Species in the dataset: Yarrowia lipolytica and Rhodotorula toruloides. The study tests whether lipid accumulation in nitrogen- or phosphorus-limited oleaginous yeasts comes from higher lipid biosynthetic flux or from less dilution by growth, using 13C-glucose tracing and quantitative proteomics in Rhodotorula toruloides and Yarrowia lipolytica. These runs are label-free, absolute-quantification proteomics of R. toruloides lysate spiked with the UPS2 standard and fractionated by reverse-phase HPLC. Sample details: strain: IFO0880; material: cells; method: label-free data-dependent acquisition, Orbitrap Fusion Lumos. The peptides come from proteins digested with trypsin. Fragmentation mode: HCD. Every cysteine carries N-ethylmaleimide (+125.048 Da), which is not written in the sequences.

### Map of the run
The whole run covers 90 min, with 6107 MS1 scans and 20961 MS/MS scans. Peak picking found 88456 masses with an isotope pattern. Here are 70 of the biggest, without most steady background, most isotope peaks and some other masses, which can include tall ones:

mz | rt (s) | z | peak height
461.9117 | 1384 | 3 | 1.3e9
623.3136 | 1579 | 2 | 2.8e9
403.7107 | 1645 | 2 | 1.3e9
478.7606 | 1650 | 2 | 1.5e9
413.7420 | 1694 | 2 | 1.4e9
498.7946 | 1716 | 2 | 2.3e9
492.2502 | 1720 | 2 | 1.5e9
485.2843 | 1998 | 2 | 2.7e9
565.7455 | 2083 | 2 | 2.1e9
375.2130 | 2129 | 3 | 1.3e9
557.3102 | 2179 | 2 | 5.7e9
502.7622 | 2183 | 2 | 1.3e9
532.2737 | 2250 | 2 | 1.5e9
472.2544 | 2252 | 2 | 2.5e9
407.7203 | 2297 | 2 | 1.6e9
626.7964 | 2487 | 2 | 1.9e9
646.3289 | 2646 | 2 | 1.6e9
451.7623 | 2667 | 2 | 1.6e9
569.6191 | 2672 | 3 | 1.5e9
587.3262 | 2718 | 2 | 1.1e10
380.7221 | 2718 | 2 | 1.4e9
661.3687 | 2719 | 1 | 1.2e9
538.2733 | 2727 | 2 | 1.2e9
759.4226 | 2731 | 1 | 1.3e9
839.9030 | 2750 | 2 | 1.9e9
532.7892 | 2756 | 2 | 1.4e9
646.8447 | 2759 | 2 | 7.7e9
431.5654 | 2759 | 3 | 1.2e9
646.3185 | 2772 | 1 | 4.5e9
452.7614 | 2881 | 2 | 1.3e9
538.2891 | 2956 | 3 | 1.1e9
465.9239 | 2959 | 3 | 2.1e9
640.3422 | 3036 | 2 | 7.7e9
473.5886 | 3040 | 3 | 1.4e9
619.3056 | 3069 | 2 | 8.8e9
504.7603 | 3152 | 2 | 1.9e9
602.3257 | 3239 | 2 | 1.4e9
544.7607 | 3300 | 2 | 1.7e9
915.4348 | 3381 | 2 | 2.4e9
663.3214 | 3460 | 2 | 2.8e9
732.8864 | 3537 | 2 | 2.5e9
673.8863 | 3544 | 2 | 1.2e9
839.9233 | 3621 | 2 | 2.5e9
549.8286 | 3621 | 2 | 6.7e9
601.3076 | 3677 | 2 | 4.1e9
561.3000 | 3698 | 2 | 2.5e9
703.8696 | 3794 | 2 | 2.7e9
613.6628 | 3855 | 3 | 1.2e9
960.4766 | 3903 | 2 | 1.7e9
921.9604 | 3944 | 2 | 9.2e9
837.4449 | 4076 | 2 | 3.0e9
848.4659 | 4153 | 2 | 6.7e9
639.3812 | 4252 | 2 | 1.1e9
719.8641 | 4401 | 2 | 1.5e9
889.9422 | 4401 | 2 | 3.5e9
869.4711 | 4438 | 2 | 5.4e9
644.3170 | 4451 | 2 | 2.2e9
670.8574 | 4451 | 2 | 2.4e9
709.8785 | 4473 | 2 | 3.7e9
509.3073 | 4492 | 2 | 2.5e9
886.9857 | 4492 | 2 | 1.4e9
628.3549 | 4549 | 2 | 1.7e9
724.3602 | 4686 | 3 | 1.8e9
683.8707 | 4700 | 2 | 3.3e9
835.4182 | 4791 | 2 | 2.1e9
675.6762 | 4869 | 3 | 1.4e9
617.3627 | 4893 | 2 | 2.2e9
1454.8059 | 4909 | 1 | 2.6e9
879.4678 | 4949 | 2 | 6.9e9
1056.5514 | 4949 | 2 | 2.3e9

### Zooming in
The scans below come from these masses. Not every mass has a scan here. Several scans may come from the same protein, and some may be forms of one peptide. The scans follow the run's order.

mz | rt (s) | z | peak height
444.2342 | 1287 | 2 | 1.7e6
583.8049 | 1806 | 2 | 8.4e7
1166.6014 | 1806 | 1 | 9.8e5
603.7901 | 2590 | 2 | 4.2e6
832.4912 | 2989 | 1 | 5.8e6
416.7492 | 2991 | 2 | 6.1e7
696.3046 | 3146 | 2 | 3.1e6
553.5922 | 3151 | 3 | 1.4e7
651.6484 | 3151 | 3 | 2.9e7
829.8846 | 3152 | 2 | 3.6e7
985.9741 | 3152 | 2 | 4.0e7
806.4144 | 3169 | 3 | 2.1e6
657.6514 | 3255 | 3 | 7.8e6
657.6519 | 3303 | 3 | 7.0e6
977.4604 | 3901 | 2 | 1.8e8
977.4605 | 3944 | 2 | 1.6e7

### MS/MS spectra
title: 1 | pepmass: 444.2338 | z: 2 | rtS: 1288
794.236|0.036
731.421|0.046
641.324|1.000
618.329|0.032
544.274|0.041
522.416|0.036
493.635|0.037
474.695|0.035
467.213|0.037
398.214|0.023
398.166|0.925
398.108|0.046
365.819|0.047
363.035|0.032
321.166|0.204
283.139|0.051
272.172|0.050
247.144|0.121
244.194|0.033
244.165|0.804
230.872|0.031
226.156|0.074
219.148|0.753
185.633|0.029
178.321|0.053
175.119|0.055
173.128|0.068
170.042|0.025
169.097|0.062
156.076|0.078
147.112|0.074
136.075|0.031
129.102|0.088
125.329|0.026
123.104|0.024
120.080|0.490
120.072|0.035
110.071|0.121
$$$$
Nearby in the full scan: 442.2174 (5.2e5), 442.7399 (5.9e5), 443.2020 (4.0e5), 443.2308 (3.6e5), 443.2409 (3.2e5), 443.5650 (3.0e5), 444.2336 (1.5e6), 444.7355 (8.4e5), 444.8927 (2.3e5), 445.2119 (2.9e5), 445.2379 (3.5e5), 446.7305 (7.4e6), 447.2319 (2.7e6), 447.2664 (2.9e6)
Peptide: FVPANDPK 95%
Source protein: Protein disulfide-isomerase (FGENESH: predicted gene_13.52, A0A0K3CT26)
Peak labels:
- immonium F, 120.080
- y1-H2O, 129.102
- y1, 147.112
- int(PA), 169.097
- a2, 219.148
- y2-H2O, 226.156
- y2, 244.165
- b2, 247.144
- int(PAN), 283.139
- y6²⁺, 321.166
- int(PAND), 398.166
- y5, 544.274
- y6, 641.324

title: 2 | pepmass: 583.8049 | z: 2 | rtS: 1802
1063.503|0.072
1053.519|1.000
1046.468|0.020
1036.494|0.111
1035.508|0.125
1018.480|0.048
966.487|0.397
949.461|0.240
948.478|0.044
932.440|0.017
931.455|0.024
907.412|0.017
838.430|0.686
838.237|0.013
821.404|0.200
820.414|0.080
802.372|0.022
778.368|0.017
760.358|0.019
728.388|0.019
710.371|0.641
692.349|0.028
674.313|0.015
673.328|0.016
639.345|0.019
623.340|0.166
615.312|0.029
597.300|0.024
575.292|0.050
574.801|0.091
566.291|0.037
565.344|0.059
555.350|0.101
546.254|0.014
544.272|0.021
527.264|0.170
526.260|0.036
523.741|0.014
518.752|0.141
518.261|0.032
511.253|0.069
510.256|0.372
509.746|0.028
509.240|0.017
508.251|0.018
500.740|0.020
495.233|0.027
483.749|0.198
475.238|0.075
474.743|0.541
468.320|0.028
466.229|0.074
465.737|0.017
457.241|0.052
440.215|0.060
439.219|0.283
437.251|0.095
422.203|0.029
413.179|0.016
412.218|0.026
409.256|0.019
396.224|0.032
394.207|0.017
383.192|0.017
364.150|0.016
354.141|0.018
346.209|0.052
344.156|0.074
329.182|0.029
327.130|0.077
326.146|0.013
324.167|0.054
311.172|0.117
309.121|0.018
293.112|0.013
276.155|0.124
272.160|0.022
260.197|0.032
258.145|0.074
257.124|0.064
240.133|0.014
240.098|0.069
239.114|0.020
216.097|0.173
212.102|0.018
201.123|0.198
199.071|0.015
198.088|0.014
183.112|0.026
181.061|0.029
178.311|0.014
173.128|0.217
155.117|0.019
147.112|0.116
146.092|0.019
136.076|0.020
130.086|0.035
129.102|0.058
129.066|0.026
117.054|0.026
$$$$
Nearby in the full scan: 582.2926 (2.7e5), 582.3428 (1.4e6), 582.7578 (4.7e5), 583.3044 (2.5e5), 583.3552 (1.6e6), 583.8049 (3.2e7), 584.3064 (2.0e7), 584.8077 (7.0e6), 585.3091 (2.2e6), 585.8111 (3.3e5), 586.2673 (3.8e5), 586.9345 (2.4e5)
Peptide: ISQQSLAYEK 99%
Source protein: BRO domain-containing protein 1 (FGENESH: predicted gene_11.201, A0A0K3CJJ8)
Peak labels:
- y1-H2O, 129.102
- y1-NH3, 130.086
- immonium Y, 136.076
- y1, 147.112
- a2, 173.128
- b2-H2O, 183.112
- int(SQ-H2O), 198.088
- b2, 201.123
- int(SQ), 216.097
- int(QQ), 257.124
- y2-H2O, 258.145
- int(SLA), 272.160
- y2, 276.155
- int(YE), 293.112
- b3-H2O, 311.172
- int(SQQ-H2O), 326.146
- b3, 329.182
- int(SQQ), 344.156
- int(AYE), 364.150
- y3, 439.219
- b4-NH3, 440.215
- b4, 457.241
- y8-H2O²⁺, 474.743
- y8-NH3²⁺, 475.238
- y8²⁺, 483.749
- y4, 510.256
- y9-H2O²⁺, 518.261
- y9-NH3²⁺, 518.752
- b5-H2O, 526.260
- y9²⁺, 527.264
- b5, 544.272
- parent-H2O²⁺, 574.801
- parent-NH3²⁺, 575.292
- y5, 623.340
- b6-H2O, 639.345
- y6, 710.371
- b7, 728.388
- y7-H2O, 820.414
- y7-NH3, 821.404
- y7, 838.430
- y8-H2O, 948.478
- y8-NH3, 949.461
- y8, 966.487
- y9-H2O, 1035.508
- y9-NH3, 1036.494
- y9, 1053.519

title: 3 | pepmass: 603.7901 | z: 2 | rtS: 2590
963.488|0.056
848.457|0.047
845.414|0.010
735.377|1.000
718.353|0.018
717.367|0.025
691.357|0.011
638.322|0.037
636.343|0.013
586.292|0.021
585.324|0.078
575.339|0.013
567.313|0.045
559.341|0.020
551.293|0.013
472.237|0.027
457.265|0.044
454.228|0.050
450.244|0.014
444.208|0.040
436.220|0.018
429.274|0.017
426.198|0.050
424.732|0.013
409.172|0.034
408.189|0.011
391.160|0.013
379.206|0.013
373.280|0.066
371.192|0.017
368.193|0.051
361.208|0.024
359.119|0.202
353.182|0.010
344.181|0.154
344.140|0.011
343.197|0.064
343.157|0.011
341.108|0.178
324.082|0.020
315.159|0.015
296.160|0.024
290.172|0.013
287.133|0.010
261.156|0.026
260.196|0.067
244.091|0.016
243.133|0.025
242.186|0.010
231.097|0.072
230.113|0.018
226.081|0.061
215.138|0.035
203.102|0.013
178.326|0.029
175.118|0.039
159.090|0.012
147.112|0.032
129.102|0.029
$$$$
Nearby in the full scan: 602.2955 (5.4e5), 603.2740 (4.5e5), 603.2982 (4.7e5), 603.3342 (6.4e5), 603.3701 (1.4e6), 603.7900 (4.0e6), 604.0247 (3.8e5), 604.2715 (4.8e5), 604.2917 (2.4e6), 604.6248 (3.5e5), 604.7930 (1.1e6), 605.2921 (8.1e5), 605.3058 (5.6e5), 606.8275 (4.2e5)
Peptide: ENDIPSTAGFR 99%
Source protein: Protein disulfide-isomerase (FGENESH: predicted gene_13.52, A0A0K3CT26)
Peak labels:
- y1, 175.118
- b2-H2O, 226.081
- int(TAG), 230.113
- b2, 244.091
- b3-H2O, 341.108
- b3, 359.119
- y7²⁺, 368.193
- y3, 379.206
- y8²⁺, 424.732
- y4, 450.244
- y5, 551.293
- y6, 638.322
- y7-H2O, 717.367
- y7-NH3, 718.353
- y7, 735.377
- y8, 848.457
- y9, 963.488

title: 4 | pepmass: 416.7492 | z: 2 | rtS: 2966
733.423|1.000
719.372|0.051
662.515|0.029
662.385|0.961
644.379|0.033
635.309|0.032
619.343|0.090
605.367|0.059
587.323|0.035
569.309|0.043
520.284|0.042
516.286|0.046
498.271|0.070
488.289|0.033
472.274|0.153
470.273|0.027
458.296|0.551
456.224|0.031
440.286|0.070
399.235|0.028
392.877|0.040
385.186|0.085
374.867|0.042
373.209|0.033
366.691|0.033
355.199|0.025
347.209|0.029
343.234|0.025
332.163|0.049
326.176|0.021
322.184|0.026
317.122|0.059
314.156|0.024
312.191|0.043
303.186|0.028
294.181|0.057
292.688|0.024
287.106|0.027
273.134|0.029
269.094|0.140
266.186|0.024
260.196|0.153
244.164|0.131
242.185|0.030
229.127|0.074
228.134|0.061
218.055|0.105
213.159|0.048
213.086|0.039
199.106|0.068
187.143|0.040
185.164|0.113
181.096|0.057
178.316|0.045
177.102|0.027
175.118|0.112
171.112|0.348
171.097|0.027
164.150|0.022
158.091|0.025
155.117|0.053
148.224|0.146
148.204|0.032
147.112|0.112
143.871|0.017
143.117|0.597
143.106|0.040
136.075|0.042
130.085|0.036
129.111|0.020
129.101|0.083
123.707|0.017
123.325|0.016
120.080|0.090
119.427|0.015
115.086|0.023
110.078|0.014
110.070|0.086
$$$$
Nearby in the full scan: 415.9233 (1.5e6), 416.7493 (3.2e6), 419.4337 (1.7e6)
Peptide: VAGFPTIK 99%
Source protein: Protein disulfide-isomerase (FGENESH: predicted gene_13.52, A0A0K3CT26)
Peak labels:
- immonium F, 120.080
- y1-H2O, 129.101
- y1-NH3, 130.085
- a2, 143.117
- y1, 147.112
- b2, 171.112
- int(PT-H2O), 181.096
- int(PT), 199.106
- b3, 228.134
- y2-H2O, 242.185
- y2, 260.196
- y5-H2O²⁺, 294.181
- y5²⁺, 303.186
- int(PTI), 312.191
- y3-H2O, 343.234
- y4-H2O, 440.286
- y4, 458.296
- y5, 605.367
- y6-H2O, 644.379
- y6, 662.385
- y7, 733.423

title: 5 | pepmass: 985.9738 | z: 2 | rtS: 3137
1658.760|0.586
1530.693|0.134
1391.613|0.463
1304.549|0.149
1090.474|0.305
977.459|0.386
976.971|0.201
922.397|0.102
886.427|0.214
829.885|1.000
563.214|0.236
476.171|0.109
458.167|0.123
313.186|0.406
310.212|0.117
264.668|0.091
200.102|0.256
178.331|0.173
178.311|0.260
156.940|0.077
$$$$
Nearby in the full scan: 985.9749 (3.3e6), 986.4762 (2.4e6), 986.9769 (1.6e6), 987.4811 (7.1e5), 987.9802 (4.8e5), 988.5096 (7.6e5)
Peptide: QALPAVSDVTAENHDEFK 60%
Source protein: Protein disulfide-isomerase (FGENESH: predicted gene_13.52, A0A0K3CT26), if the peptide is right
Peak labels:
- b2, 200.102
- b3, 313.186
- y15²⁺, 829.885
- y16²⁺, 886.427
- parent-H2O²⁺, 976.971
- parent-NH3²⁺, 977.459
- y9, 1090.474
- y12, 1391.613
- y15, 1658.760

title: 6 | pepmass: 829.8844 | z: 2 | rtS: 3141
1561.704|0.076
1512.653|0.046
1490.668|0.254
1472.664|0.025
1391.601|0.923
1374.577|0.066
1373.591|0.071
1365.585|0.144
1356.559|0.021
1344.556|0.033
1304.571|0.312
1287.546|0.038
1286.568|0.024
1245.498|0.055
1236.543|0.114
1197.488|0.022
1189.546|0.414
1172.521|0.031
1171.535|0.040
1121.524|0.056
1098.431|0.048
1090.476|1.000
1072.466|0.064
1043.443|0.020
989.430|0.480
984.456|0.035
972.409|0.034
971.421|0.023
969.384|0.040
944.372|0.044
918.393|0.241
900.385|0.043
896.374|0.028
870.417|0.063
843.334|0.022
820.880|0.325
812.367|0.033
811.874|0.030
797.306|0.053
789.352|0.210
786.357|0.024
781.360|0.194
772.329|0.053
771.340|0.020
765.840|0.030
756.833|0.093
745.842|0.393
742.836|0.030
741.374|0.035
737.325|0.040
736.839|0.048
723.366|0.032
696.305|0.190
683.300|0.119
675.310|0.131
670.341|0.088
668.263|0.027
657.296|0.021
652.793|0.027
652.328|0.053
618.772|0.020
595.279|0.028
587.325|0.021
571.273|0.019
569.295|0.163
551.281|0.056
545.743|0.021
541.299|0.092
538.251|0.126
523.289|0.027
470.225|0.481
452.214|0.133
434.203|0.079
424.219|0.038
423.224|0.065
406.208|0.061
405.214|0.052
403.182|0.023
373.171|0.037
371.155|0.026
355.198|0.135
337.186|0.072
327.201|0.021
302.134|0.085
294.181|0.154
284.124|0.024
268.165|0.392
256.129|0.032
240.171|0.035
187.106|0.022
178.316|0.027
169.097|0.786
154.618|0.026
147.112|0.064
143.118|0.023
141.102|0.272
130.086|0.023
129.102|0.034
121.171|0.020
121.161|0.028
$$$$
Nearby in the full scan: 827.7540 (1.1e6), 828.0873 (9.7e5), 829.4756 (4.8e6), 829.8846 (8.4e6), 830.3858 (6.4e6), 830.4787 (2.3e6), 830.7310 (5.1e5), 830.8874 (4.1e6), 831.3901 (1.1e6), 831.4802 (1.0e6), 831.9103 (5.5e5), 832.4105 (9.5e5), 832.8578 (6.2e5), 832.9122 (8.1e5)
Peptide: PAVSDVTAENHDEFK 99%
Source protein: Protein disulfide-isomerase (FGENESH: predicted gene_13.52, A0A0K3CT26)
Peak labels:
- y1-H2O, 129.102
- y1-NH3, 130.086
- a2, 141.102
- y1, 147.112
- b2, 169.097
- int(VS), 187.106
- a3, 240.171
- b3, 268.165
- int(VSD-H2O), 284.124
- y2, 294.181
- int(VSD), 302.134
- a4, 327.201
- b4-H2O, 337.186
- b4, 355.198
- int(AVSD), 373.171
- int(SDVT), 403.182
- y3-H2O, 405.214
- y3, 423.224
- b5-H2O, 452.214
- b5, 470.225
- y4, 538.251
- a6, 541.299
- y9²⁺, 545.743
- b6-H2O, 551.281
- b6, 569.295
- y10²⁺, 595.279
- b12²⁺, 618.772
- b7-H2O, 652.328
- y11²⁺, 652.793
- y5-H2O, 657.296
- b7, 670.341
- y5, 675.310
- b13²⁺, 683.300
- y12²⁺, 696.305
- b8-H2O, 723.366
- y13-H2O²⁺, 736.839
- y13-NH3²⁺, 737.325
- b8, 741.374
- y13²⁺, 745.842
- b14²⁺, 756.833
- y6-H2O, 771.340
- y6-NH3, 772.329
- y14²⁺, 781.360
- y6, 789.352
- parent-H2O²⁺, 820.880
- b9, 870.417
- y7-H2O, 900.385
- y7, 918.393
- y8-H2O, 971.421
- y8-NH3, 972.409
- b10, 984.456
- y8, 989.430
- y9-H2O, 1072.466
- y9, 1090.476
- b11, 1121.524
- y10-H2O, 1171.535
- y10-NH3, 1172.521
- y10, 1189.546
- b12, 1236.543
- y11-H2O, 1286.568
- y11-NH3, 1287.546
- y11, 1304.571
- b13, 1365.585
- y12-H2O, 1373.591
- y12-NH3, 1374.577
- y12, 1391.601
- y13-H2O, 1472.664
- y13, 1490.668
- b14, 1512.653
- y14, 1561.704

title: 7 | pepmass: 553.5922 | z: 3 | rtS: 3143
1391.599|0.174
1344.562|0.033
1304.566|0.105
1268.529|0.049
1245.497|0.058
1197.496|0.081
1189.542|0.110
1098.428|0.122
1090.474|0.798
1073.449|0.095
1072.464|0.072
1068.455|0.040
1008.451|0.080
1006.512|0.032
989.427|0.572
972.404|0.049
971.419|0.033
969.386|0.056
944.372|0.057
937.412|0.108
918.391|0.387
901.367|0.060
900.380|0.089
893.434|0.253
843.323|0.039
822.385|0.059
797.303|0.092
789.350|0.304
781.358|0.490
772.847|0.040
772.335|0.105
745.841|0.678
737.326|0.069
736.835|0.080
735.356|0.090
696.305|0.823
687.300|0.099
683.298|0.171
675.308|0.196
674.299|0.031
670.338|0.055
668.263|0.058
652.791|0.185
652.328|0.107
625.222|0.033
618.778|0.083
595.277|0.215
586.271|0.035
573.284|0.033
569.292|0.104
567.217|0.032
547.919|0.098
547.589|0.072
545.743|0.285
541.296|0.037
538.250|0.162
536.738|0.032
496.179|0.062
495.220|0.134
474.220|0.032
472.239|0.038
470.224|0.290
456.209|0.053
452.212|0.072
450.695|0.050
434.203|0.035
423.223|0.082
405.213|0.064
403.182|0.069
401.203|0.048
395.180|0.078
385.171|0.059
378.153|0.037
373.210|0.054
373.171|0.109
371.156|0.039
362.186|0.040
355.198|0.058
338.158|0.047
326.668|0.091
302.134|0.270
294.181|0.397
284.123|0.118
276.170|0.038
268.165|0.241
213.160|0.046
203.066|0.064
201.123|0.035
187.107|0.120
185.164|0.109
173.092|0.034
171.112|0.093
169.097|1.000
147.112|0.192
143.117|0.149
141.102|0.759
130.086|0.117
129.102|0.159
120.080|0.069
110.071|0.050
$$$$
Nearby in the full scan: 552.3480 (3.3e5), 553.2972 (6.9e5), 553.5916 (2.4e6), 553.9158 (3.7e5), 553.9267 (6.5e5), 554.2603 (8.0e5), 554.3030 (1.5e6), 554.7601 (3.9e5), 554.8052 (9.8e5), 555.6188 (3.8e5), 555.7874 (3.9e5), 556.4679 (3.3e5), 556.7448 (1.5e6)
The same neutral mass as scan 6, in a different charge state and at about the same time. Recurring here: that scan's y10, y10²⁺, y11, y11²⁺, y12, y12²⁺, y13²⁺ and y14²⁺.
Peptide: PAVSDVTAENHDEFK 99%
Source protein: Protein disulfide-isomerase (FGENESH: predicted gene_13.52, A0A0K3CT26)
Peak labels:
- immonium H, 110.071
- immonium F, 120.080
- y1-H2O, 129.102
- y1-NH3, 130.086
- a2, 141.102
- int(AV-CO), 143.117
- y1, 147.112
- b2, 169.097
- int(AV), 171.112
- int(TA), 173.092
- int(VS), 187.107
- int(VT), 201.123
- int(SD), 203.066
- b3, 268.165
- y2-H2O, 276.170
- int(VSD-H2O), 284.123
- y2, 294.181
- int(VSD), 302.134
- y5²⁺, 338.158
- b4, 355.198
- int(AVSD), 373.171
- y6²⁺, 395.180
- int(VSDV), 401.203
- int(SDVT), 403.182
- y3-H2O, 405.213
- y3, 423.223
- y7-H2O²⁺, 450.695
- b5-H2O, 452.212
- b5, 470.224
- y8²⁺, 495.220
- int(ENHD), 496.179
- y9-H2O²⁺, 536.738
- y4, 538.250
- a6, 541.296
- y9²⁺, 545.743
- parent-H2O³⁺, 547.589
- parent-NH3³⁺, 547.919
- b6, 569.292
- y10-H2O²⁺, 586.271
- y10²⁺, 595.277
- b12²⁺, 618.778
- b7-H2O, 652.328
- y11²⁺, 652.791
- b7, 670.338
- b13-H2O²⁺, 674.299
- y5, 675.308
- b13²⁺, 683.298
- y12-H2O²⁺, 687.300
- y12²⁺, 696.305
- y13-H2O²⁺, 736.835
- y13-NH3²⁺, 737.326
- y13²⁺, 745.841
- y14-NH3²⁺, 772.847
- y14²⁺, 781.358
- y6, 789.350
- y7-H2O, 900.380
- y7-NH3, 901.367
- y7, 918.391
- y8-H2O, 971.419
- y8-NH3, 972.404
- y8, 989.427
- y9-H2O, 1072.464
- y9-NH3, 1073.449
- y9, 1090.474
- y10, 1189.542
- y11, 1304.566
- y12, 1391.599

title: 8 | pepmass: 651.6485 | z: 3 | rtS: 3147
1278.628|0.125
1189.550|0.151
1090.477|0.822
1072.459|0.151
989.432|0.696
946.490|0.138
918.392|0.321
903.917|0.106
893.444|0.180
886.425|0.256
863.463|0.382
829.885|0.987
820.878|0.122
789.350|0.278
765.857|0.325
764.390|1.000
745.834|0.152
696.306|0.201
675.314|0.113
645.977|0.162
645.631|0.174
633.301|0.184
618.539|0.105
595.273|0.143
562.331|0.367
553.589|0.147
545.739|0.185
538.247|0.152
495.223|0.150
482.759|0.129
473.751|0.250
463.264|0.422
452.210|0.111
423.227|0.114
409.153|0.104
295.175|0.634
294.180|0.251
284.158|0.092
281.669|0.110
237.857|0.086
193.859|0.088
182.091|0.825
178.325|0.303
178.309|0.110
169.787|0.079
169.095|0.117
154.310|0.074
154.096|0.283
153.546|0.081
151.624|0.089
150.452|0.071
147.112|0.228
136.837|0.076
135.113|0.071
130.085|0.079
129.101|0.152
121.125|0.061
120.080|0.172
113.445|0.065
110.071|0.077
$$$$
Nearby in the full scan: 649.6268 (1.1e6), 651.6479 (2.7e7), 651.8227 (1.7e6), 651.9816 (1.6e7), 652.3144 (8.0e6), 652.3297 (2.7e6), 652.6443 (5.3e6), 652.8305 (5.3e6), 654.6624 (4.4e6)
Peptide: unknown

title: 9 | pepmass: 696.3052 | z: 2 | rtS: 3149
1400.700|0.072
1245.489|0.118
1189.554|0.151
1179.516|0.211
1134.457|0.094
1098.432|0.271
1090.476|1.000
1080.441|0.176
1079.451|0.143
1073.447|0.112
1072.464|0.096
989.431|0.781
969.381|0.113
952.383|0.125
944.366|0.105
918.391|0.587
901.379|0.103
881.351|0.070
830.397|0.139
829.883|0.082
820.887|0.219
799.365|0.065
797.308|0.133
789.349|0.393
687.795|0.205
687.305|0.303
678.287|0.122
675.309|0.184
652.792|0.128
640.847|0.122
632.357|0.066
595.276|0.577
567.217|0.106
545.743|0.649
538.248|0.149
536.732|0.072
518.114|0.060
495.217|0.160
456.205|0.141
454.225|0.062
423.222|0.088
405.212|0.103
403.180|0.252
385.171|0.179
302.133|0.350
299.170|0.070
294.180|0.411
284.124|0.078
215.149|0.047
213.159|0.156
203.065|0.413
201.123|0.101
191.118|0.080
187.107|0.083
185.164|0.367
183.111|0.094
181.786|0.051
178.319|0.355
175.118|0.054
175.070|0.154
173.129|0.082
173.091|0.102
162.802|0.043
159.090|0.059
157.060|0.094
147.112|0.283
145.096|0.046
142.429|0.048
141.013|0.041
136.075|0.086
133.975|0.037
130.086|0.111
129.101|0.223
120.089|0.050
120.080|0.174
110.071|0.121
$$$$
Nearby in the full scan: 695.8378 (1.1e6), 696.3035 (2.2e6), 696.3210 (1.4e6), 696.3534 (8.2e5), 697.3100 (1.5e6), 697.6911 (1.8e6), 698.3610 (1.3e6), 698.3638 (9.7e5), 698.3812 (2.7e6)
Relative to scan 6, the neutral mass is about 267.16 Da lighter. Shared peaks include scan 6's y6, y7, y8, y9, y9²⁺, y10, y10²⁺ and y11²⁺. Moved by the same mass: scan 6's b5 to 203.065 (b2 here), b6 to 302.133 (b3 here), b7 to 403.180 (b4 here), b12 to 969.381 (b9 here), b13 to 1098.432 (b10 here).
Peptide: SDVTAENHDEFK 99%
Source protein: Protein disulfide-isomerase (FGENESH: predicted gene_13.52, A0A0K3CT26)
Peak labels:
- immonium H, 110.071
- immonium F, 120.080
- y1-H2O, 129.101
- y1-NH3, 130.086
- int(TA-CO), 145.096
- y1, 147.112
- int(TA), 173.091
- int(VT-CO), 173.129
- a2, 175.070
- int(VT-H2O), 183.111
- int(VT), 201.123
- b2, 203.065
- b3-H2O, 284.124
- y2, 294.180
- b3, 302.133
- b4-H2O, 385.171
- b4, 403.180
- y3-H2O, 405.212
- y3, 423.222
- b5-H2O, 456.205
- y8²⁺, 495.217
- y9-H2O²⁺, 536.732
- y4, 538.248
- y9²⁺, 545.743
- y10²⁺, 595.276
- y11²⁺, 652.792
- y5, 675.309
- parent-H2O²⁺, 687.305
- parent-NH3²⁺, 687.795
- y6, 789.349
- y7, 918.391
- b9, 969.381
- y8, 989.431
- y9-H2O, 1072.464
- y9-NH3, 1073.447
- y9, 1090.476
- b10, 1098.432
- y10, 1189.554
- b11, 1245.489

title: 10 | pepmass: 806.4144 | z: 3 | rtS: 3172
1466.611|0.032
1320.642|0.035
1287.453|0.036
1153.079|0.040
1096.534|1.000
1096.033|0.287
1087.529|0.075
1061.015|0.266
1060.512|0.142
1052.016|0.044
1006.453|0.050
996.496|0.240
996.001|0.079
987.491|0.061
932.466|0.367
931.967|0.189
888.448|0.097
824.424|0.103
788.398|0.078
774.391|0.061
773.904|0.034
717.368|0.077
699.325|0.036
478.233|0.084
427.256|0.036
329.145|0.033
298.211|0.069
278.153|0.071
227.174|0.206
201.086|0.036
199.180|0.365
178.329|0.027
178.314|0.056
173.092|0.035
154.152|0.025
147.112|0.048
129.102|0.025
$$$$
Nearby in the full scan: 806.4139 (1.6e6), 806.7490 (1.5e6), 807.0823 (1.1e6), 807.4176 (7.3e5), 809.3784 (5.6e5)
Peptide: LIAEQSQTLLASRPSSAADAEMK 99%
Source protein: BY PROTMAP: gi|472582360|gb|EMS20052.1| syntaxin 16 [Rhodosporidium toruloides NP11] gi|647400264|emb|CDR45574.1| RHTO0S11e02124g1_1 [Rhodosporidium toruloides] (FGENESH: predicted gene_3.76, A0A0K3C7S0)
Peak labels:
- y1-H2O, 129.102
- y1, 147.112
- int(AE-CO), 173.092
- a2, 199.180
- int(AE), 201.086
- b2, 227.174
- y2, 278.153
- b3, 298.211
- int(AEQ), 329.145
- b4, 427.256
- y4, 478.233
- y14²⁺, 717.368
- y15²⁺, 773.904
- y16²⁺, 824.424
- y17²⁺, 888.448
- y18²⁺, 931.967
- y18²⁺ isotope, 932.466
- y19-NH3²⁺, 987.491
- y19²⁺, 996.001
- y10, 1006.453
- y20-NH3²⁺, 1052.016
- y20²⁺, 1060.512
- y20²⁺ isotope, 1061.015
- y21-NH3²⁺, 1087.529
- y21²⁺, 1096.033
- y13, 1320.642

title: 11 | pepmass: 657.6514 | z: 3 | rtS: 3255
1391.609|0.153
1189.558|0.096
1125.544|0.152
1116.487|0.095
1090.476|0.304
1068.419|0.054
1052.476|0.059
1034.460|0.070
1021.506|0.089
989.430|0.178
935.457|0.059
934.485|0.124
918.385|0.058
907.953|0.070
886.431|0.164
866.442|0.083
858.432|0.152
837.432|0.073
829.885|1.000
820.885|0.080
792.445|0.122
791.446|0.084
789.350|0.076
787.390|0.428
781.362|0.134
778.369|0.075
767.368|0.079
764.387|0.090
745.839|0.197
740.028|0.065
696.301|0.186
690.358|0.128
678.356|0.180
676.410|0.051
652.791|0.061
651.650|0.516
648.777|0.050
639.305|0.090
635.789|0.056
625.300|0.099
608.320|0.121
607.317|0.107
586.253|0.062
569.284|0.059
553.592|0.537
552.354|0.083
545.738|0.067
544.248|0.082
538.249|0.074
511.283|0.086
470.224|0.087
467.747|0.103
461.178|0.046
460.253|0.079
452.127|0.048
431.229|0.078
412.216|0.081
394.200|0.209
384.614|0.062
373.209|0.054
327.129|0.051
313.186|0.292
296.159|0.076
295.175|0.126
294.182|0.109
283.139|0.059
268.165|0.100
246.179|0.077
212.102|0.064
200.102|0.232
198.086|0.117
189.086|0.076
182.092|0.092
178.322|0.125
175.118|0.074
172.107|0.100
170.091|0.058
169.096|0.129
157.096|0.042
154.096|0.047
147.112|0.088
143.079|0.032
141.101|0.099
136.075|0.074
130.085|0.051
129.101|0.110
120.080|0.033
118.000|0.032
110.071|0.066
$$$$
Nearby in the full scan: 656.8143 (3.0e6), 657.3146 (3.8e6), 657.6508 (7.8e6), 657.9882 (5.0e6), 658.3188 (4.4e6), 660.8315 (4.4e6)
Relative to scan 7, this peptide measures about 312.18 Da heavier. Shared peaks include scan 7's y9, y9²⁺, y10, y11²⁺, y12, y12²⁺, y13²⁺ and y14²⁺.
Peptide: QALPAVSDVTAENHDEFK 99%
Source protein: Protein disulfide-isomerase (FGENESH: predicted gene_13.52, A0A0K3CT26)
Peak labels:
- immonium H, 110.071
- immonium F, 120.080
- y1-H2O, 129.101
- y1-NH3, 130.085
- int(PA-CO), 141.101
- y1, 147.112
- int(PA), 169.096
- a2, 172.107
- b2-H2O, 182.092
- b2, 200.102
- int(PAV), 268.165
- y2, 294.182
- b3-H2O, 295.175
- b3-NH3, 296.159
- b3, 313.186
- int(PAVSD), 470.224
- y4, 538.249
- y9²⁺, 545.738
- y15³⁺, 553.592
- parent-H2O³⁺, 651.650
- y11²⁺, 652.791
- y12²⁺, 696.301
- y13²⁺, 745.839
- b8-H2O, 764.387
- y14²⁺, 781.362
- y6, 789.350
- y15-H2O²⁺, 820.885
- y15²⁺, 829.885
- y16²⁺, 886.431
- y7, 918.385
- y8, 989.430
- y9, 1090.476
- y10, 1189.558
- y12, 1391.609

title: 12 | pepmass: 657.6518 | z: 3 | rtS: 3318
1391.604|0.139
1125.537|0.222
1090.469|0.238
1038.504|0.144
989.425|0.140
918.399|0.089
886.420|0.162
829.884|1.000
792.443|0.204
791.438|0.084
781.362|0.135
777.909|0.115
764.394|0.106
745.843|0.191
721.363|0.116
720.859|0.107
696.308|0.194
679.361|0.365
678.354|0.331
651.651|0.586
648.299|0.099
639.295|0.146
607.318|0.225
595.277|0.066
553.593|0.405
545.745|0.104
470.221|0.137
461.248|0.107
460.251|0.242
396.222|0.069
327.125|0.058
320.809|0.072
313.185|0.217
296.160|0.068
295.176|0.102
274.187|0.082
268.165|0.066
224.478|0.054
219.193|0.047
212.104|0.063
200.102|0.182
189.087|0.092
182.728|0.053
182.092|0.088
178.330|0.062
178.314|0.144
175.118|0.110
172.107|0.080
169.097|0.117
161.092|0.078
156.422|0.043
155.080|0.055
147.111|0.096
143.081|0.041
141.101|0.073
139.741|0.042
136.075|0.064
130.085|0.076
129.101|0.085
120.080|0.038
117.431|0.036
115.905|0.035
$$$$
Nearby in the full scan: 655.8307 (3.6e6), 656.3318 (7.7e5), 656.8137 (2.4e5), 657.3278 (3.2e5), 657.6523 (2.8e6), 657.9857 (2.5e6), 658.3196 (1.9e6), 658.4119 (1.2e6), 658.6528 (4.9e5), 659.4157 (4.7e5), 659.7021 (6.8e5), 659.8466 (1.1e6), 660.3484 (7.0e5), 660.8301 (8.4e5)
Same precursor as scan 11. The peaks in common include scan 11's y9²⁺, y12, y12²⁺, y13²⁺, y14²⁺, y15²⁺, y15³⁺ and y16²⁺.
Peptide: QALPAVSDVTAENHDEFK 99%
Source protein: Protein disulfide-isomerase (FGENESH: predicted gene_13.52, A0A0K3CT26)
Peak labels:
- immonium F, 120.080
- y1-H2O, 129.101
- y1-NH3, 130.085
- int(PA-CO), 141.101
- y1, 147.111
- int(PA), 169.097
- a2, 172.107
- b2-H2O, 182.092
- b2, 200.102
- int(PAV), 268.165
- b3-H2O, 295.176
- b3-NH3, 296.160
- b3, 313.185
- int(PAVSD), 470.221
- y9²⁺, 545.745
- y15³⁺, 553.593
- y10²⁺, 595.277
- parent-H2O³⁺, 651.651
- y12²⁺, 696.308
- y13²⁺, 745.843
- b8-H2O, 764.394
- y14²⁺, 781.362
- y15²⁺, 829.884
- y16²⁺, 886.420
- y7, 918.399
- y8, 989.425
- y9, 1090.469
- y12, 1391.604

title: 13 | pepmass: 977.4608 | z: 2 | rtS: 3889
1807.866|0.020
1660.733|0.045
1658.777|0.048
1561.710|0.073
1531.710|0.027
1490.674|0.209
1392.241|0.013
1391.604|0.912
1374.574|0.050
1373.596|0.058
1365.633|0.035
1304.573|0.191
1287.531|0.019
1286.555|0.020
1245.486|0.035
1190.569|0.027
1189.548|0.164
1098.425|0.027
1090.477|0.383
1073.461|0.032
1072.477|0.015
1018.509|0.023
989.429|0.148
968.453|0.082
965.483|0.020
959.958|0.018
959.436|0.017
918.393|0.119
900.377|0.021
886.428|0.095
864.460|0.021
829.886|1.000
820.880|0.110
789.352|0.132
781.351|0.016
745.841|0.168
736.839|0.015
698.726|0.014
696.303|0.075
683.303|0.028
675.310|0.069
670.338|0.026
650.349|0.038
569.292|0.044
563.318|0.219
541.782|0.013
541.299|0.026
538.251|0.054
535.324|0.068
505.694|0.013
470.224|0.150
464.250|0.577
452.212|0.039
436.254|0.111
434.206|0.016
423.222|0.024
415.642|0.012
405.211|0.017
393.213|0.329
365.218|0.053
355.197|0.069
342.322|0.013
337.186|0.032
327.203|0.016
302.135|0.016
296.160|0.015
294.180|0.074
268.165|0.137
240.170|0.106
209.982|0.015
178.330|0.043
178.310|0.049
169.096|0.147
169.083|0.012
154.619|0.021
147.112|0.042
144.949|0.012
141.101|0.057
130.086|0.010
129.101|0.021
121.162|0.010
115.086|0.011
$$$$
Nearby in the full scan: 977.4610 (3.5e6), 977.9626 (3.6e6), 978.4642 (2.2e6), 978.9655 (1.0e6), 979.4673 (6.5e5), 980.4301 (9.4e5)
Relative to scan 11, this peptide measures about 17.03 Da lighter. Recurring here: scan 11's y9, y10, y12, y12²⁺, y13²⁺, y14²⁺, y15²⁺ and y16²⁺. Moved by the same mass: that scan's b3 to 296.160.
Peptide: (pyro)-QALPAVSDVTAENHDEFK 99%
Source protein: Protein disulfide-isomerase (FGENESH: predicted gene_13.52, A0A0K3CT26)
Peak labels:
- y1-H2O, 129.101
- y1-NH3, 130.086
- int(PA-CO), 141.101
- y1, 147.112
- int(PA), 169.096
- a3, 268.165
- y2, 294.180
- b3, 296.160
- int(VSD), 302.135
- int(PAVS), 355.197
- a4, 365.218
- b4, 393.213
- y3-H2O, 405.211
- y3, 423.222
- a5, 436.254
- b5, 464.250
- int(PAVSD), 470.224
- a6, 535.324
- y4, 538.251
- b6, 563.318
- int(PAVSDV), 569.292
- b7, 650.349
- y5, 675.310
- y12²⁺, 696.303
- y13-H2O²⁺, 736.839
- y13²⁺, 745.841
- y14²⁺, 781.351
- y6, 789.352
- y15-H2O²⁺, 820.880
- y15²⁺, 829.886
- y16²⁺, 886.428
- y7-H2O, 900.377
- y7, 918.393
- b10, 965.483
- parent-H2O²⁺, 968.453
- y8, 989.429
- b11-H2O, 1018.509
- y9-H2O, 1072.477
- y9-NH3, 1073.461
- y9, 1090.477
- y10, 1189.548
- y11-H2O, 1286.555
- y11, 1304.573
- y12-H2O, 1373.596
- y12-NH3, 1374.574
- y12, 1391.604
- y13, 1490.674
- b15, 1531.710
- y14, 1561.710
- y15, 1658.777
- b16, 1660.733

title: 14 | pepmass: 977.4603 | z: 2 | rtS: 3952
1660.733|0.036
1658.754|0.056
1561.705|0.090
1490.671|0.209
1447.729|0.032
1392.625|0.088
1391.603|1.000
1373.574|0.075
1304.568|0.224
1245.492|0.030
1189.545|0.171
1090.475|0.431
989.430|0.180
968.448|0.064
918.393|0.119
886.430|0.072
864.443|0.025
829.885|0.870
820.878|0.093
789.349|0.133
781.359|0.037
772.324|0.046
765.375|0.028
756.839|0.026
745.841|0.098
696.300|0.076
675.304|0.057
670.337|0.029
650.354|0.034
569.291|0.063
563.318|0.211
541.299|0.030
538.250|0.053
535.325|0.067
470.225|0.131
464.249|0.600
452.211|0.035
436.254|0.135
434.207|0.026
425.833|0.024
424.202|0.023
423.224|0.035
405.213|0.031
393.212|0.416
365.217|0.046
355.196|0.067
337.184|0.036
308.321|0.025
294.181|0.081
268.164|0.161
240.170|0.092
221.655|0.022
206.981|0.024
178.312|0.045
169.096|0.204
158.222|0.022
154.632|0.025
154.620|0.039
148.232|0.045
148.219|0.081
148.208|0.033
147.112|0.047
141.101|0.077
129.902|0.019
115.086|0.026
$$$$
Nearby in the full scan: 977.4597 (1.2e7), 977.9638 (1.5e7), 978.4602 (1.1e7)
The same precursor as scan 13. Recurring here: scan 13's y12²⁺, y13, y13²⁺, y14, y14²⁺, y15, y15²⁺ and y16²⁺.
Peptide: (pyro)-QALPAVSDVTAENHDEFK 99%
Source protein: Protein disulfide-isomerase (FGENESH: predicted gene_13.52, A0A0K3CT26)
Peak labels:
- int(PA-CO), 141.101
- y1, 147.112
- int(PA), 169.096
- a3, 268.164
- y2, 294.181
- int(PAVS), 355.196
- a4, 365.217
- b4, 393.212
- y3-H2O, 405.213
- y3, 423.224
- a5, 436.254
- b5, 464.249
- int(PAVSD), 470.225
- a6, 535.325
- y4, 538.250
- b6, 563.318
- int(PAVSDV), 569.291
- b7, 650.354
- y5, 675.304
- y12²⁺, 696.300
- y13²⁺, 745.841
- b8, 765.375
- y6-NH3, 772.324
- y14²⁺, 781.359
- y6, 789.349
- y15-H2O²⁺, 820.878
- y15²⁺, 829.885
- b9, 864.443
- y16²⁺, 886.430
- y7, 918.393
- parent-H2O²⁺, 968.448
- y8, 989.430
- y9, 1090.475
- y10, 1189.545
- y11, 1304.568
- y12, 1391.603
- y13, 1490.671
- y14, 1561.705
- y15, 1658.754
- b16, 1660.733

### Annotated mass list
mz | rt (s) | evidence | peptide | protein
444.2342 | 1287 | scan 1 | FVPANDPK | Protein disulfide-isomerase (A0A0K3CT26)
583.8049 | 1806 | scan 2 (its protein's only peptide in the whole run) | ISQQSLAYEK | BRO domain-containing protein 1 (A0A0K3CJJ8) (rests on one peptide)
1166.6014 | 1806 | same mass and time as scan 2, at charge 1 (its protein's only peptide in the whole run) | ISQQSLAYEK | BRO domain-containing protein 1 (A0A0K3CJJ8) (rests on one peptide)
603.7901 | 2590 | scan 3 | ENDIPSTAGFR | Protein disulfide-isomerase (A0A0K3CT26)
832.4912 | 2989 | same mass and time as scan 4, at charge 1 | VAGFPTIK | Protein disulfide-isomerase (A0A0K3CT26)
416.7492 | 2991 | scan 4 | VAGFPTIK | Protein disulfide-isomerase (A0A0K3CT26)
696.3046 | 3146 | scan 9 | SDVTAENHDEFK | Protein disulfide-isomerase (A0A0K3CT26)
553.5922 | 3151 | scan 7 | PAVSDVTAENHDEFK | Protein disulfide-isomerase (A0A0K3CT26)
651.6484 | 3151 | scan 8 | no label | -
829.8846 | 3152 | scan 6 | PAVSDVTAENHDEFK | Protein disulfide-isomerase (A0A0K3CT26)
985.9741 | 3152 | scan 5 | QALPAVSDVTAENHDEFK (uncertain) | Protein disulfide-isomerase (A0A0K3CT26), if the peptide is right
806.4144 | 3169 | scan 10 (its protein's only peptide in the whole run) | LIAEQSQTLLASRPSSAADAEMK | BY PROTMAP: gi|472582360|gb|EMS20052.1| syntaxin 16 [Rhodosporidium toruloides NP11] gi|647400264|emb|CDR45574.1| RHTO0S11e02124g1_1 [Rhodosporidium toruloides] (A0A0K3C7S0) (rests on one peptide)
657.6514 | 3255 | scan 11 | QALPAVSDVTAENHDEFK | Protein disulfide-isomerase (A0A0K3CT26)
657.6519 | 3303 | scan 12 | QALPAVSDVTAENHDEFK | Protein disulfide-isomerase (A0A0K3CT26)
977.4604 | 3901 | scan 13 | (pyro)-QALPAVSDVTAENHDEFK | Protein disulfide-isomerase (A0A0K3CT26)
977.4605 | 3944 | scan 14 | (pyro)-QALPAVSDVTAENHDEFK | Protein disulfide-isomerase (A0A0K3CT26)

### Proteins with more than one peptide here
- Scans 1, 3, 4, 6, 7, 9, 11, 12, 13 and 14: 6 peptides of Protein disulfide-isomerase (FGENESH: predicted gene_13.52, A0A0K3CT26). These scans cover residues 175-192, 302-309 and 468-486 of its 795 residues. Scan 5 may belong here too.